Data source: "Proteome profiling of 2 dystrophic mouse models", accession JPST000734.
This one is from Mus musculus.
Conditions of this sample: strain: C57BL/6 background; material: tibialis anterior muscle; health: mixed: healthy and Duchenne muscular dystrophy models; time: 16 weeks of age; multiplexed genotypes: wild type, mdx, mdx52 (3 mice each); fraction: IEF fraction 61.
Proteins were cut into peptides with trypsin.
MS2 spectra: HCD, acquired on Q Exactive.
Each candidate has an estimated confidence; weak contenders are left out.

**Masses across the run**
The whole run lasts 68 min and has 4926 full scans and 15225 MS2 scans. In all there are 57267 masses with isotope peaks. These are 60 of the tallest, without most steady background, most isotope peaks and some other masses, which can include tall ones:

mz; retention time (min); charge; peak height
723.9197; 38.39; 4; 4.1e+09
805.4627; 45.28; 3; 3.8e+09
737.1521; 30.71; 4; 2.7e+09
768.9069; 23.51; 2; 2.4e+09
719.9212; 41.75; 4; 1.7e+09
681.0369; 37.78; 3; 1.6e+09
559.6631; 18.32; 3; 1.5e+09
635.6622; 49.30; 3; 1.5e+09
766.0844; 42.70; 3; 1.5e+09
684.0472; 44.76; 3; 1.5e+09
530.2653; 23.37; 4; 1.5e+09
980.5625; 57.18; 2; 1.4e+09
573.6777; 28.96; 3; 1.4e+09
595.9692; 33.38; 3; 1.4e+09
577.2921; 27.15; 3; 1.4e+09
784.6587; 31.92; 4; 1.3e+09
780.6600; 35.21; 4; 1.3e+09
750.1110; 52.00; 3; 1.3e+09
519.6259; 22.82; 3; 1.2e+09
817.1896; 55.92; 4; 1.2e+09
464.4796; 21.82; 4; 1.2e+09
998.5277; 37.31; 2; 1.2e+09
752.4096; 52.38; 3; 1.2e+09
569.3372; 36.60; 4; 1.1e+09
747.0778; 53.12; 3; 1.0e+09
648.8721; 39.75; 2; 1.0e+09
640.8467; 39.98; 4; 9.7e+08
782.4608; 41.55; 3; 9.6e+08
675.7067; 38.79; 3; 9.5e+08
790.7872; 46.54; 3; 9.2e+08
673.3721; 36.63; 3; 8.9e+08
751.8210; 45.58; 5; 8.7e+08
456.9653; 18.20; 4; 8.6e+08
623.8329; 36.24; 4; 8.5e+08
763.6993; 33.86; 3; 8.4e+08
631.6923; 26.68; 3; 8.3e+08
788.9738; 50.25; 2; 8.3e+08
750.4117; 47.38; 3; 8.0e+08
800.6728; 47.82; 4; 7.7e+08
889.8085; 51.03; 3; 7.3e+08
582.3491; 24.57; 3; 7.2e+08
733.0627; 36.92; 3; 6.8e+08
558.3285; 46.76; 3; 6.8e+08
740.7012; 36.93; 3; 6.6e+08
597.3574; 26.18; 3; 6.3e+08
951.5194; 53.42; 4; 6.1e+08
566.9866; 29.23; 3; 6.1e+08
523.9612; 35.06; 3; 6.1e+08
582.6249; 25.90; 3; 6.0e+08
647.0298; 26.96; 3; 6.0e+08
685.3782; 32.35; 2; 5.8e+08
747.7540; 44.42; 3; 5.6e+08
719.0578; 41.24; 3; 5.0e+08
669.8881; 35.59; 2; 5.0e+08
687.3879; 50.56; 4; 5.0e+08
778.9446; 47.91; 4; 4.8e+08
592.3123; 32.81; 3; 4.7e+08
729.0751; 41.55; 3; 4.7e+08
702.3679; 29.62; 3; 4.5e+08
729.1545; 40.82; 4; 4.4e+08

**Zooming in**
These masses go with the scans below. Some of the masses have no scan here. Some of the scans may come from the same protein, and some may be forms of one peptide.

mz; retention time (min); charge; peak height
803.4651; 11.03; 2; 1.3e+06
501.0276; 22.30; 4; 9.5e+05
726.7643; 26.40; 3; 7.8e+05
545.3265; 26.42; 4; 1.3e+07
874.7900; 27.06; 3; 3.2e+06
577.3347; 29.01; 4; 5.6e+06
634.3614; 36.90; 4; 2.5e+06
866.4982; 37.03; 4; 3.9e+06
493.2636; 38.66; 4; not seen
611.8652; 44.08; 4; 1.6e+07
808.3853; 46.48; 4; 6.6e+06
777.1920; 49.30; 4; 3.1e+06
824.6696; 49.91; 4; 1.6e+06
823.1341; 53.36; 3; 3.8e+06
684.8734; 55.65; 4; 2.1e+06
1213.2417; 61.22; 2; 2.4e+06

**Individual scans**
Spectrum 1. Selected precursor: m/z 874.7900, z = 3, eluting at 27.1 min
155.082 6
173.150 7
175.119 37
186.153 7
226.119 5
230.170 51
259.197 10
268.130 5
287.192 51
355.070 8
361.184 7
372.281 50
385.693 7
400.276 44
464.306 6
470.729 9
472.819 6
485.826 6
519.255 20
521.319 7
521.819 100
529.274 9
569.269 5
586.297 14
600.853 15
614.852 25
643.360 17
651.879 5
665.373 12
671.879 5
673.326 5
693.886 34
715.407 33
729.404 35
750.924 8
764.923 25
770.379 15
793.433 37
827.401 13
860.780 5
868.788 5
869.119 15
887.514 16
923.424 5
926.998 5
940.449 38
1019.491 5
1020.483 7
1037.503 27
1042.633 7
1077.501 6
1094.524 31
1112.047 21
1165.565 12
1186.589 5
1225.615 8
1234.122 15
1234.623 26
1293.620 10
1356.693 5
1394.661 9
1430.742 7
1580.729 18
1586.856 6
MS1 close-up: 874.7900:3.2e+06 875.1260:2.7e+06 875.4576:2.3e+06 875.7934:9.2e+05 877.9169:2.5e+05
Hits:
- [TMT6plex]-GLP[Oxidation]GK[TMT6plex]DGETGAAGPP[Oxidation]GPSGPAGER: 0.75
Marked peaks: 521.819 -> b6++, 287.192 -> b1, 230.170 -> tag ion, 372.281 -> a2, 400.276 -> b2, 940.449 -> y10, 175.119 -> y1, 793.433 -> b13++, 729.404 -> b11++, 693.886 -> b10++, 1094.524 -> y12, 1037.503 -> y11, 614.852 -> b8++, 764.923 -> b12++, 1112.047 -> y22++, 519.255 -> y11++, 1580.729 -> y18, 643.360 -> int P[Oxidation]GK[TMT6plex]D, 770.379 -> y8, 869.119 -> prec-NH3+++, 586.297 -> y6, 827.401 -> y9, 1165.565 -> y13, 665.373 -> b9++, 259.197 -> a1, 1293.620 -> y15, 529.274 -> y5, 470.729 -> y10++, 1394.661 -> y16, 1042.633 -> b6, 1020.483 -> y11-NH3, 361.184 -> y3, 385.693 -> y8++, 1077.501 -> y12-NH3, 155.082 -> int GP, 464.306 -> b5++, 673.326 -> y7, 868.788 -> prec-H2O+++, 1019.491 -> y11-H2O, 569.269 -> y6-NH3, 226.119 -> int AGP, 926.998 -> b16++, 268.130 -> int GPP[Oxidation], 923.424 -> y10-NH3

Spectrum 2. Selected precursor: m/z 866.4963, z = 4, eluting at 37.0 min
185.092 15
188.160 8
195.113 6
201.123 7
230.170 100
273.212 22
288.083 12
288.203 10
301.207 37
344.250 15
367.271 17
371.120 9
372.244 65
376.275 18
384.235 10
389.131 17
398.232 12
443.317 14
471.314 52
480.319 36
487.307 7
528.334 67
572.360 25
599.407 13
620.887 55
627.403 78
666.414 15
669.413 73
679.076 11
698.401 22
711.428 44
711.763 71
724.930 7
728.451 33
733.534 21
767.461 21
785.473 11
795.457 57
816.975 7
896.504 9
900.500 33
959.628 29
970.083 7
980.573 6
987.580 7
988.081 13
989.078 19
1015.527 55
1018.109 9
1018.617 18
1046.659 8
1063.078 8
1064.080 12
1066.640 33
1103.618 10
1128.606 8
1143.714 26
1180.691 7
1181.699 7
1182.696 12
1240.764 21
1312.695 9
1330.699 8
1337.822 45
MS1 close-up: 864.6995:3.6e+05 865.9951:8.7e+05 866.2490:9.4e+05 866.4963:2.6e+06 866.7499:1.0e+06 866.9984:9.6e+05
Hits:
- [TMT6plex]-AAVGVTGN[Deamidated]DITTPPNK[TMT6plex]EPPPSPEK[TMT6plex]K[TMT6plex] with an M+1 precursor: 0.90
Marked peaks: 230.170 -> tag ion, 627.403 -> b5, 669.413 -> y8++, 711.763 -> y13+++ M+1, 528.334 -> b4, 372.244 -> b2, 795.457 -> int PPNK[TMT6plex]E, 620.887 -> y7++, 1015.527 -> b9, 471.314 -> b3, 1337.822 -> y8, 711.428 -> y13+++, 301.207 -> b1, 480.319 -> y4++, 1066.640 -> y13++, 900.500 -> b8, 728.451 -> b6, 959.628 -> y4, 1143.714 -> y6, 572.360 -> y6++, 698.401 -> int PNK[TMT6plex]E, 273.212 -> a1, 767.461 -> b7-H2O, 1240.764 -> y7, 733.534 -> y2, 1018.617 -> y12++ M+1, 376.275 -> y1, 389.131 -> int TGN[Deamidated]D, 367.271 -> y2++, 185.092 -> int PS, 344.250 -> a2, 666.414 -> int PPNK[TMT6plex], 443.317 -> a3, 599.407 -> a5, 288.083 -> int GN[Deamidated]D, 679.076 -> y12+++, 785.473 -> b7, 1312.695 -> b12-H2O, 1018.109 -> y12++, 1330.699 -> b12, 1128.606 -> b10, 1046.659 -> y5, 1063.078 -> b17++, 487.307 -> int K[TMT6plex]E, 201.123 -> int VT, 724.930 -> y9-H2O++, 195.113 -> int PP

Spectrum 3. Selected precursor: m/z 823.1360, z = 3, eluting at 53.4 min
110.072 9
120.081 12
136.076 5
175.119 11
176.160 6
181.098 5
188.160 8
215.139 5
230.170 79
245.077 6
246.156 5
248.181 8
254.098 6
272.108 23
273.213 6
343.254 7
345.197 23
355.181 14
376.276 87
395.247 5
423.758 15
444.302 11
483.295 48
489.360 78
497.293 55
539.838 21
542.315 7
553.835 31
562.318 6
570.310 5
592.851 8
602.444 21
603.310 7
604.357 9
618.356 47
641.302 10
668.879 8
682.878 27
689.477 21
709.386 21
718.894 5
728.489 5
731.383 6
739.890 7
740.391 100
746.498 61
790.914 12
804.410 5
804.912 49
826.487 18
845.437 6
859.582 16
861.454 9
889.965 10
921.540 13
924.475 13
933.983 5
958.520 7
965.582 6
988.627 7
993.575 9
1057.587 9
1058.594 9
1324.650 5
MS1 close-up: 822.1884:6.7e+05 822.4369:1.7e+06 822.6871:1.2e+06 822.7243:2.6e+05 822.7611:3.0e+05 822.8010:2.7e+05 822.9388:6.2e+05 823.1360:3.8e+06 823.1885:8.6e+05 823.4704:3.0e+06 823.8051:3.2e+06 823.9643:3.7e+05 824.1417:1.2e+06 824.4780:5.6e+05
Hits:
- [TMT6plex]-DK[TMT6plex]SGFIEEDELGSILK[TMT6plex]: 0.99
Marked peaks: 740.391 -> b9++, 376.276 -> y1, 230.170 -> tag ion, 489.360 -> y2, 746.498 -> y5, 497.293 -> b5++, 804.912 -> b10++, 618.356 -> b7++, 553.835 -> b6++, 682.878 -> b8++, 345.197 -> b1, 689.477 -> y4, 602.444 -> y3, 859.582 -> y6, 423.758 -> b4++, 924.475 -> b13-H2O++, 120.081 -> immonium F, 889.965 -> b12++, 993.575 -> b5, 861.454 -> b11++, 988.627 -> y7, 965.582 -> a5, 245.077 -> int ED, 731.383 -> b9-H2O++, 728.489 -> y5-H2O, 395.247 -> b3++
Probable second peptide in the scan: [TMT6plex]-QFGFIVLTTSAGIM[Oxidation]DHEEAR, charge 3, m/z 823.09; its peaks: 175.119 -> y1, 246.156 -> y2, 562.318 -> b3, 641.302 -> y5, 709.386 -> b4, 921.540 -> b6

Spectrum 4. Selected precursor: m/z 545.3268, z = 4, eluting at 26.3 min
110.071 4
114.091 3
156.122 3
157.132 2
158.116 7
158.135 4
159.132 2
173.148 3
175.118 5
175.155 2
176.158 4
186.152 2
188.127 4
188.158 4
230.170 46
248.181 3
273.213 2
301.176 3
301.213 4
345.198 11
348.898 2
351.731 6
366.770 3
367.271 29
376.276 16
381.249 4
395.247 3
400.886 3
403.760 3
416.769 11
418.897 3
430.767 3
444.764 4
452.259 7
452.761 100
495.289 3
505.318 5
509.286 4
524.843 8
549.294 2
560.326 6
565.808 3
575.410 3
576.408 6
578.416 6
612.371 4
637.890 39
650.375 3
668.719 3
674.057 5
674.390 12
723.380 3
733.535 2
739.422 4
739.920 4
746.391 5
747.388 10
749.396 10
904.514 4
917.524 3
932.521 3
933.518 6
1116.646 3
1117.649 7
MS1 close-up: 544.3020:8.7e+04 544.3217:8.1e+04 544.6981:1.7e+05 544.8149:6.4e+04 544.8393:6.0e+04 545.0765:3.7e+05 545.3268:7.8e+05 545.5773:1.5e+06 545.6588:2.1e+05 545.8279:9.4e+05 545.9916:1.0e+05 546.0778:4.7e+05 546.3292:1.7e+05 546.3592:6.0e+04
Hits:
- [TMT6plex]-DSK[TMT6plex]DPESLDK[TMT6plex]K[TMT6plex]: 0.99
Marked peaks: 452.761 -> b4++, 230.170 -> tag ion, 637.890 -> y7++, 367.271 -> y2++, 376.276 -> y1, 345.198 -> b1, 524.843 -> y5++, 560.326 -> int SK[TMT6plex]D, 904.514 -> b4, 723.380 -> b9++, 395.247 -> b3++, 565.808 -> b6++, 733.535 -> y2

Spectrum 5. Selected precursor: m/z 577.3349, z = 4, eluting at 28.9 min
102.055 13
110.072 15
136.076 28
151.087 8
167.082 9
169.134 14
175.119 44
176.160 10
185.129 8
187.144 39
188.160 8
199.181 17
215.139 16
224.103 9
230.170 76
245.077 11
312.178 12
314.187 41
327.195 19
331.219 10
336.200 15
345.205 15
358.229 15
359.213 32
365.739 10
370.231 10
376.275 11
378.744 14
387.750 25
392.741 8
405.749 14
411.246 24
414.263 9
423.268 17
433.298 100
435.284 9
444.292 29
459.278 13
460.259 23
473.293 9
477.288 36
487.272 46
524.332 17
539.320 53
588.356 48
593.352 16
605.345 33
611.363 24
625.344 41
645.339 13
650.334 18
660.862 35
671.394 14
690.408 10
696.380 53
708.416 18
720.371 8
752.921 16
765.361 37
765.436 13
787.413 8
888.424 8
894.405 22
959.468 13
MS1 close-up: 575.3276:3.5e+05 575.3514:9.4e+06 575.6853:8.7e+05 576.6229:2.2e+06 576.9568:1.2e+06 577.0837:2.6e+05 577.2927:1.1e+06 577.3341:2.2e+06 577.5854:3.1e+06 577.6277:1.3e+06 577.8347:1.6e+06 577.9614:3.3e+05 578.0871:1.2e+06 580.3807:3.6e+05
Hits:
- ETK[TMT6plex]TLLAAGDK[TMT6plex]DGDGK[TMT6plex]: 0.99
Marked peaks: 433.298 -> y2, 230.170 -> tag ion, 539.320 -> y6++, 696.380 -> y10++, 588.356 -> b3, 625.344 -> y8++, 660.862 -> y9++, 605.345 -> y4, 752.921 -> y11++, 336.200 -> b4-H2O++, 345.205 -> b4++, 671.394 -> b4-H2O, 102.055 -> a1, 645.339 -> int GDK[TMT6plex]D, 376.275 -> y1, 392.741 -> b5-H2O++, 720.371 -> y5

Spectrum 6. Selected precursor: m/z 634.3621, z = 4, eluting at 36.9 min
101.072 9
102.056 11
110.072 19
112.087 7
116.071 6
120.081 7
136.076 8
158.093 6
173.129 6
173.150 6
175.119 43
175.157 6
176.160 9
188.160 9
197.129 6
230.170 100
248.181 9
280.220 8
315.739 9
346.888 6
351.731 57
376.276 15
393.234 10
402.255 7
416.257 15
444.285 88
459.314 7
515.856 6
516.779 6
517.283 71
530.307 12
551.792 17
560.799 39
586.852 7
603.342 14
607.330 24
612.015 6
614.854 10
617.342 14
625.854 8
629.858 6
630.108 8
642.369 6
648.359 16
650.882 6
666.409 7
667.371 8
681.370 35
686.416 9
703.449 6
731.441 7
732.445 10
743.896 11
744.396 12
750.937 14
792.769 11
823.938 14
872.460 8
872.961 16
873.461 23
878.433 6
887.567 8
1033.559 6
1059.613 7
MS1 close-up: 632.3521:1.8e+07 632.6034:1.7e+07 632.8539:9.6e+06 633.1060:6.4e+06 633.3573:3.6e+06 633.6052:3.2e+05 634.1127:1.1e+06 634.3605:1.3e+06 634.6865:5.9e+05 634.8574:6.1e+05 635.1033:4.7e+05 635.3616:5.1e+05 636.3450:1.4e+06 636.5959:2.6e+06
Hits:
- [TMT6plex]-K[TMT6plex]DESN[Deamidated]SIQLGDLAGNK[TMT6plex]R with an M+1 precursor: 0.90
Marked peaks: 230.170 -> tag ion, 444.285 -> y6++, 517.283 -> b5++, 351.731 -> b2++, 175.119 -> y1, 560.799 -> b6++, 681.370 -> b8++, 551.792 -> b6-H2O++, 416.257 -> b3++, 823.938 -> b11++, 617.342 -> b7++, 750.937 -> y12++, 530.307 -> y8++, 102.056 -> immonium E, 686.416 -> y4-NH3, 101.072 -> immonium Q, 887.567 -> y6, 630.108 -> prec-NH3++++ M+1, 586.852 -> y9++, 112.087 -> immonium R-NH3, 1059.613 -> y8, 650.882 -> y10++, 158.093 -> y1-NH3, 629.858 -> prec-NH3++++, 1033.559 -> b5, 642.369 -> y10-NH3++, 703.449 -> y4

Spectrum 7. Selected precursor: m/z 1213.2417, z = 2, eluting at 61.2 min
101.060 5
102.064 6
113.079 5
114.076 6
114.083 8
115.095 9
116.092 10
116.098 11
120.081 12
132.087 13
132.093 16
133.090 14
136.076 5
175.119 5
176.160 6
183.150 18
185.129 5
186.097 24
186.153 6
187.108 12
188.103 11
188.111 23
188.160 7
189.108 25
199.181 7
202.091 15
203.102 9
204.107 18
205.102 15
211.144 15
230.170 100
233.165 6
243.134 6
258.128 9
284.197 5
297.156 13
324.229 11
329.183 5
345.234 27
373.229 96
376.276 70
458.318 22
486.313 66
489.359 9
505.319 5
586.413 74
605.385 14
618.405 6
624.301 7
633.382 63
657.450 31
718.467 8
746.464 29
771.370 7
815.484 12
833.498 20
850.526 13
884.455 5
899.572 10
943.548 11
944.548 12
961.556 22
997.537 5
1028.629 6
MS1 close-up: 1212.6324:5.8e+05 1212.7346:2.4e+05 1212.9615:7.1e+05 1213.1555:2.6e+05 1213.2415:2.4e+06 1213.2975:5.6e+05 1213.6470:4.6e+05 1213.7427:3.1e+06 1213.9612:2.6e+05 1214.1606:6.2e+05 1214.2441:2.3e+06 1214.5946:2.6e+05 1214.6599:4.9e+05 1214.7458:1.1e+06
Hits:
- [TMT6plex]-E[Methyl]IFLSQPILLELEAPLK[TMT6plex]: 0.90
Marked peaks: 230.170 -> tag ion, 373.229 -> b1, 586.413 -> y3, 376.276 -> y1, 486.313 -> b2, 633.382 -> b3, 657.450 -> y4, 746.464 -> b4, 345.234 -> a1, 458.318 -> a2, 961.556 -> b6, 833.498 -> b5, 183.150 -> int PI-CO, 211.144 -> int PI, 605.385 -> a3, 120.081 -> immonium F, 944.548 -> b6-H2O M+1, 815.484 -> b5-H2O, 324.229 -> int PIL, 943.548 -> b6-H2O, 899.572 -> y6, 489.359 -> y2, 718.467 -> a4, 243.134 -> int LE, 1028.629 -> y7, 329.183 -> int LSQ

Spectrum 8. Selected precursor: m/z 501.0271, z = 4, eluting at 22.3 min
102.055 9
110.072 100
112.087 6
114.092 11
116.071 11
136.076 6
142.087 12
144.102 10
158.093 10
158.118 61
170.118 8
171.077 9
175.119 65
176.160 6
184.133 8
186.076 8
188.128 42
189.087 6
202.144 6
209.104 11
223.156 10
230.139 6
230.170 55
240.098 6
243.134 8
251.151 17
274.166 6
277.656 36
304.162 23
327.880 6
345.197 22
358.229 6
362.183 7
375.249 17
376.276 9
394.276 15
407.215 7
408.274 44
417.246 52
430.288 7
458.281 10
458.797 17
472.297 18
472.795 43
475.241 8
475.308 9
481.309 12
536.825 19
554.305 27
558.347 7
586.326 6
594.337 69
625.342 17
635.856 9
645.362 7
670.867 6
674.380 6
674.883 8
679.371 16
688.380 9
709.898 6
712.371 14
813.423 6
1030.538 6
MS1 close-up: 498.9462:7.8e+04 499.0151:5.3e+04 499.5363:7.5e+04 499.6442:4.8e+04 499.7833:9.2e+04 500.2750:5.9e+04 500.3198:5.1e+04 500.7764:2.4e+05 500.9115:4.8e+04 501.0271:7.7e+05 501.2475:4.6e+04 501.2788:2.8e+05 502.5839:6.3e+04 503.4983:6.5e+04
Hits: none found

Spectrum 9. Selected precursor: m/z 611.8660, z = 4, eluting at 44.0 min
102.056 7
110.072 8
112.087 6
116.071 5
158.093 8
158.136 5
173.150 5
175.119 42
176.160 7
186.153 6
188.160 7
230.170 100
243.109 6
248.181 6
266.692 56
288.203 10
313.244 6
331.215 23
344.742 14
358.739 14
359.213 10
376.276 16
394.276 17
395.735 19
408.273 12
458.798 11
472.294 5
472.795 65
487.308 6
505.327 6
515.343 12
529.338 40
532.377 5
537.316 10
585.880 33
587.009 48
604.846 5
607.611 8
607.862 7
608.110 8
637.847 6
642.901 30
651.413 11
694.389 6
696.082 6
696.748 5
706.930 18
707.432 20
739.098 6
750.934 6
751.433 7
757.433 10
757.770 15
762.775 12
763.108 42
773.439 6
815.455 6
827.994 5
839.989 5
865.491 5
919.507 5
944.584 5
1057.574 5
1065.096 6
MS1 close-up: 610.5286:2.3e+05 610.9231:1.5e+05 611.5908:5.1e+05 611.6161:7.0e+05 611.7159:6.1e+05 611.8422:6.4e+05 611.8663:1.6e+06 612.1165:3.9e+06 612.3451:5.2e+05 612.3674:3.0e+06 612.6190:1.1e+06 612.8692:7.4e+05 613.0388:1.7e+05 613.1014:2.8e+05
Hits:
- [TMT6plex]-EK[TMT6plex]VELLNQLEEEK[TMT6plex]R: 0.99
Marked peaks: 230.170 -> tag ion, 472.795 -> b4++, 266.692 -> y2++, 175.119 -> y1, 529.338 -> b5++, 585.880 -> b6++, 642.901 -> b7++, 331.215 -> y3++, 707.432 -> b8++ M+1, 395.735 -> y4++, 706.930 -> b8++, 358.739 -> b2++, 408.273 -> b3++, 359.213 -> b1, 608.110 -> prec-NH3++++ M+2, 158.093 -> y1-NH3, 607.611 -> prec-NH3++++, 751.433 -> y10++ M+1, 607.862 -> prec-NH3++++ M+1, 102.056 -> immonium E, 696.082 -> y13+++, 694.389 -> y9++, 243.109 -> int NQ, 750.934 -> y10++, 815.455 -> y11++, 487.308 -> int EK[TMT6plex], 773.439 -> y4-NH3, 112.087 -> immonium R-NH3, 637.847 -> y8++, 532.377 -> y2, 919.507 -> y5, 944.584 -> b4, 827.994 -> b10++

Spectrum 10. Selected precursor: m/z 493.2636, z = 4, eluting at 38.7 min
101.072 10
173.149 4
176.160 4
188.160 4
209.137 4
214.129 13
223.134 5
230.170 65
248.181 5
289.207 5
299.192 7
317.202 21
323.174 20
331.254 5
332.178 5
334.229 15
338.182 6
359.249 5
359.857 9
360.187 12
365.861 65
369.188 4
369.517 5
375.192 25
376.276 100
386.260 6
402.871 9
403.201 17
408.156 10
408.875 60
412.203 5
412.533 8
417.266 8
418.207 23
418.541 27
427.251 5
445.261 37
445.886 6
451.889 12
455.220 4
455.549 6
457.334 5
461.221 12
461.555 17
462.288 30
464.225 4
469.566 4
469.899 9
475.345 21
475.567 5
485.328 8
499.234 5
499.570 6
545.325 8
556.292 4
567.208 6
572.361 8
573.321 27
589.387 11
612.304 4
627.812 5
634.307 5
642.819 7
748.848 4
Hits:
- [TMT6plex]-SQQLSALQEENVK[TMT6plex], carrying a calcium ion in place of two protons (+37.947 Da) at an undetermined site: 0.90
Marked peaks: 376.276 -> y1, 230.170 -> tag ion, 445.261 -> b2, 573.321 -> b3, 475.345 -> y2, 317.202 -> b1, 589.387 -> y3, 101.072 -> immonium Q, 545.325 -> a3, 572.361 -> y3-NH3, 417.266 -> a2, 642.819 -> y9++, 634.307 -> y9-NH3++, 427.251 -> b2-H2O, 457.334 -> y2-H2O, 359.249 -> y1-NH3, 289.207 -> a1, 556.292 -> b3-NH3

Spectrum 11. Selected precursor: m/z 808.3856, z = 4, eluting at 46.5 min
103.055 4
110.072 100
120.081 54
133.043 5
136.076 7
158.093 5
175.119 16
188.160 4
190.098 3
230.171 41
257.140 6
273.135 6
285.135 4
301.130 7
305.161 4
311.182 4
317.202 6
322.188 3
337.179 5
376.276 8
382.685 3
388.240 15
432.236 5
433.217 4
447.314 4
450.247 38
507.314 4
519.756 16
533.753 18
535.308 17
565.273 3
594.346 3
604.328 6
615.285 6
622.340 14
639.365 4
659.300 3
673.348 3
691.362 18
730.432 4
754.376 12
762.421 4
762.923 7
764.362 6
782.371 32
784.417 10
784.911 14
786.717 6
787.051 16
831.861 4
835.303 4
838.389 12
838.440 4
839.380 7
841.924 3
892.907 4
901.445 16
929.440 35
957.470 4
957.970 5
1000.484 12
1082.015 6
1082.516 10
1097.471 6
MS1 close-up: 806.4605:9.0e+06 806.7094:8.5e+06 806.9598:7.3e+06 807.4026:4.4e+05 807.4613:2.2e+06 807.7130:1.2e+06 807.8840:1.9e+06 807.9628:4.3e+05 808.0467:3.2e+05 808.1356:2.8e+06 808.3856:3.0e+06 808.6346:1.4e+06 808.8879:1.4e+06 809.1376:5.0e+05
Hits:
- [TMT6plex]-SAFSC[Carbamidomethyl]FHYSTEDIK[TMT6plex]GSDC[Carbamidomethyl]IDQFR with an M+2 precursor: 0.99
Marked peaks: 110.072 -> immonium H, 120.081 -> immonium F, 230.171 -> tag ion, 450.247 -> y3, 929.440 -> b6, 782.371 -> b5, 533.753 -> b7++, 535.308 -> b3, 175.119 -> y1, 901.445 -> a6, 388.240 -> b2, 622.340 -> b4, 838.389 -> y6, 1000.484 -> y15++, 754.376 -> a5, 1082.516 -> y16++ M+1, 301.130 -> int HY, 136.076 -> immonium Y, 317.202 -> b1, 257.140 -> int FH-CO, 1082.015 -> y16++, 1097.471 -> y9, 604.328 -> b4-H2O, 273.135 -> int HY-CO, 764.362 -> b5-H2O, 615.285 -> b8++, 158.093 -> y1-NH3, 432.236 -> y3-H2O, 133.043 -> immonium C(cam), 507.314 -> a3, 285.135 -> int FH, 433.217 -> y3-NH3, 305.161 -> y2-NH3, 565.273 -> y4, 841.924 -> y12++, 322.188 -> y2, 594.346 -> a4

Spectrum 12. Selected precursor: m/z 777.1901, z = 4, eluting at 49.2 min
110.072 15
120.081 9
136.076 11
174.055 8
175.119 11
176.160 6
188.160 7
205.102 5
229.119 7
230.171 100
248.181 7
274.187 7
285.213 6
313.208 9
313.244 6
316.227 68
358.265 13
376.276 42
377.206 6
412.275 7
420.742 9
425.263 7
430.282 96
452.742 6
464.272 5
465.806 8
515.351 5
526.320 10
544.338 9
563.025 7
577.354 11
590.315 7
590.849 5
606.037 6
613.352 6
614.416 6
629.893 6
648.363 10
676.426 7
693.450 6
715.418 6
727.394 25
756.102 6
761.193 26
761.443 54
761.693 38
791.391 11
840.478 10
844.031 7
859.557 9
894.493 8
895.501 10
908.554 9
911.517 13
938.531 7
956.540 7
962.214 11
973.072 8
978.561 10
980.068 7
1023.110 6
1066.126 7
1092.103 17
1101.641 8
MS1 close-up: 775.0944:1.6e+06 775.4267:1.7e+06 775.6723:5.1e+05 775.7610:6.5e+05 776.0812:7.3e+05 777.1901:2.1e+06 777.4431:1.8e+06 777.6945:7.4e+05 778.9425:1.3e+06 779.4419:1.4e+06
Hits:
- [TMT6plex]-M[Oxidation]VNSNLASVEELK[TMT6plex]EIDVEVRK[TMT6plex]: 0.99
Marked peaks: 230.171 -> tag ion, 430.282 -> y5++, 316.227 -> y3++, 761.443 -> prec-CH4SO++++ M+1, 376.276 -> y1, 761.693 -> prec-CH4SO++++ M+2, 761.193 -> prec-CH4SO++++, 727.394 -> b5-CH4SO, 358.265 -> y1-H2O, 911.517 -> b7-CH4SO, 791.391 -> b5, 526.320 -> b3-CH4SO, 840.478 -> b6-CH4SO, 859.557 -> y5, 544.338 -> y7++, 908.554 -> y11++, 1101.641 -> y15++, 973.072 -> y12++, 590.315 -> b3, 844.031 -> y10++, 563.025 -> y10+++, 1066.126 -> y14++, 412.275 -> b2-CH4SO, 613.352 -> b4-CH4SO, 614.416 -> y3-NH3, 377.206 -> b1, 606.037 -> y11+++, 715.418 -> int K[TMT6plex]EID, 515.351 -> y2-NH3

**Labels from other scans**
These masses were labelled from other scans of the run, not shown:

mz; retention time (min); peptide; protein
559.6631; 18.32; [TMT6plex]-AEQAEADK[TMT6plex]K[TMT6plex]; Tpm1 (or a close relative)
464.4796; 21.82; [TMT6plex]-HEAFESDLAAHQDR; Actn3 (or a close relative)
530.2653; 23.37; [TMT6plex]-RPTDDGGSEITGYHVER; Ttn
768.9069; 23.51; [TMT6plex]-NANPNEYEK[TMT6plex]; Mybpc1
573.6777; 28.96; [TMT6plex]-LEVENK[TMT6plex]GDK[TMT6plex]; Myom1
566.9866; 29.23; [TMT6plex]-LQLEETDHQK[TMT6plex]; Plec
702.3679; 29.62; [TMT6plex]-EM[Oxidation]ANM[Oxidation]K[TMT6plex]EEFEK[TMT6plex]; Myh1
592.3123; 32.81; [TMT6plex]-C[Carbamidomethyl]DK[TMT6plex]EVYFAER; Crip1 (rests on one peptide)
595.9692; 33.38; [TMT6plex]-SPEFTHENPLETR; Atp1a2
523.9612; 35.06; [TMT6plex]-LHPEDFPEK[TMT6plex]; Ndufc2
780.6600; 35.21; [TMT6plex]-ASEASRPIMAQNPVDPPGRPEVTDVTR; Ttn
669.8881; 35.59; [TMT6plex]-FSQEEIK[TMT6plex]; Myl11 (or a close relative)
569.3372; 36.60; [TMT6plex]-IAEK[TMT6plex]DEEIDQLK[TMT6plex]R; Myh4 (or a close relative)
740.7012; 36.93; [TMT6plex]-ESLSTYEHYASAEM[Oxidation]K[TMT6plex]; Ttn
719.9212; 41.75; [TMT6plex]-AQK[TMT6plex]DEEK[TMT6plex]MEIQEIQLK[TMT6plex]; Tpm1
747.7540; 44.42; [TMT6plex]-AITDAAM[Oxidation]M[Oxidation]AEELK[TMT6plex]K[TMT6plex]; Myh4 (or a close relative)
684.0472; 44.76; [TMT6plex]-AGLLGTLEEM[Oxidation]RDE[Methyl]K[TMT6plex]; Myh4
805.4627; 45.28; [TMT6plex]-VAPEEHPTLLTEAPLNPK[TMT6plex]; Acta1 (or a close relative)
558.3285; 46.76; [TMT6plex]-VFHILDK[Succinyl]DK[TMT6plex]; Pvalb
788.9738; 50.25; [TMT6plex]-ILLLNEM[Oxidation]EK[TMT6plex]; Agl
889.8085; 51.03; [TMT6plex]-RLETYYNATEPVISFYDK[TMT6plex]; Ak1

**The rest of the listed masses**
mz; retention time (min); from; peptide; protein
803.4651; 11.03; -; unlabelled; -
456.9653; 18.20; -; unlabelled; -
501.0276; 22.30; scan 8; unlabelled; -
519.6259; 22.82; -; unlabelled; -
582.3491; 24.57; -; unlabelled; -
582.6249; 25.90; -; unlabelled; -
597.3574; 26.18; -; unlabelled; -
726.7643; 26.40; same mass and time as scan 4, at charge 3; [TMT6plex]-DSK[TMT6plex]DPESLDK[TMT6plex]K[TMT6plex]; Map4
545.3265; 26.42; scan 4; [TMT6plex]-DSK[TMT6plex]DPESLDK[TMT6plex]K[TMT6plex]; Map4
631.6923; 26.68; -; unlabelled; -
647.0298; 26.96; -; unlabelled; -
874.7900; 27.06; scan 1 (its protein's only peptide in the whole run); [TMT6plex]-GLP[Oxidation]GK[TMT6plex]DGETGAAGPP[Oxidation]GPSGPAGER (uncertain); Col2a1, if the peptide is right (rests on one peptide)
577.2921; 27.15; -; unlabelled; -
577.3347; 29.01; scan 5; ETK[TMT6plex]TLLAAGDK[TMT6plex]DGDGK[TMT6plex]; Pvalb
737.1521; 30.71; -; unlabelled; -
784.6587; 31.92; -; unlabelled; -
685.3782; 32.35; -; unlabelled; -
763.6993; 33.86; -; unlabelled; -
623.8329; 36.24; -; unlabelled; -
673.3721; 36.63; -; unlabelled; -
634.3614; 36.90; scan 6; [TMT6plex]-K[TMT6plex]DESN[Deamidated]SIQLGDLAGNK[TMT6plex]R with an M+1 precursor; Map4
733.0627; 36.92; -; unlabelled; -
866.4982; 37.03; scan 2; [TMT6plex]-AAVGVTGN[Deamidated]DITTPPNK[TMT6plex]EPPPSPEK[TMT6plex]K[TMT6plex] with an M+1 precursor; Map4
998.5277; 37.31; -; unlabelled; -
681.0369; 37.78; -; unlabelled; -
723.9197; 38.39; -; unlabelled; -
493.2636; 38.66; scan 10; [TMT6plex]-SQQLSALQEENVK[TMT6plex] with a calcium ion in place of two protons (+37.947 Da); the site is not settled; Clip1
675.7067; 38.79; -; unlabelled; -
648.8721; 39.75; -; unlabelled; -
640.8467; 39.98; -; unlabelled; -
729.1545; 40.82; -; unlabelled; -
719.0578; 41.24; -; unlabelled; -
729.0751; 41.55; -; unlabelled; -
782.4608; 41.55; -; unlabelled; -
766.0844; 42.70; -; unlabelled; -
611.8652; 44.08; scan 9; [TMT6plex]-EK[TMT6plex]VELLNQLEEEK[TMT6plex]R; Clip1
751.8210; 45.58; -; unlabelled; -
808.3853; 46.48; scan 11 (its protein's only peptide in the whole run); [TMT6plex]-SAFSC[Carbamidomethyl]FHYSTEDIK[TMT6plex]GSDC[Carbamidomethyl]IDQFR with an M+2 precursor; Chchd4 (rests on one peptide)
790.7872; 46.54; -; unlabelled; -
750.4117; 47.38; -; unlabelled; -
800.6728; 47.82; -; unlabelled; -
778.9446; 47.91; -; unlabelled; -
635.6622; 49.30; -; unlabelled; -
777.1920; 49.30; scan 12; [TMT6plex]-M[Oxidation]VNSNLASVEELK[TMT6plex]EIDVEVRK[TMT6plex]; Pdha1
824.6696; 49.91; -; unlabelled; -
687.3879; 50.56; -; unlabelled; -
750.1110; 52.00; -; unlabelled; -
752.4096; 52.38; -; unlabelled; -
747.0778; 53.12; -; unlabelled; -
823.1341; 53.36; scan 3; [TMT6plex]-DK[TMT6plex]SGFIEEDELGSILK[TMT6plex]; Pvalb
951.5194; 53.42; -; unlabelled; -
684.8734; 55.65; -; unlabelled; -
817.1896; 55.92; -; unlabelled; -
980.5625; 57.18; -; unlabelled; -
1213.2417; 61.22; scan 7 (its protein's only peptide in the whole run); [TMT6plex]-E[Methyl]IFLSQPILLELEAPLK[TMT6plex]; Ppp1cc (or a close relative) (rests on one peptide)

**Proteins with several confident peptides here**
- Scans 2, 4 and 6: 3 peptides of Microtubule-associated protein (Map4, A0A0G2JFH2). These scans cover residues 620-636, 960-970 and 1108-1132 of its 1441 residues.
- Scans 3 and 5: 2 peptides of Parvalbumin alpha (Pvalb, P32848). These scans cover residues 54-69 and 82-97 of its 110 residues.
- Scans 9 and 10: 2 peptides of CAP-Gly domain-containing linker protein 1 (Clip1, Q922J3). These scans cover residues 422-435 and 1122-1134 of its 1391 residues.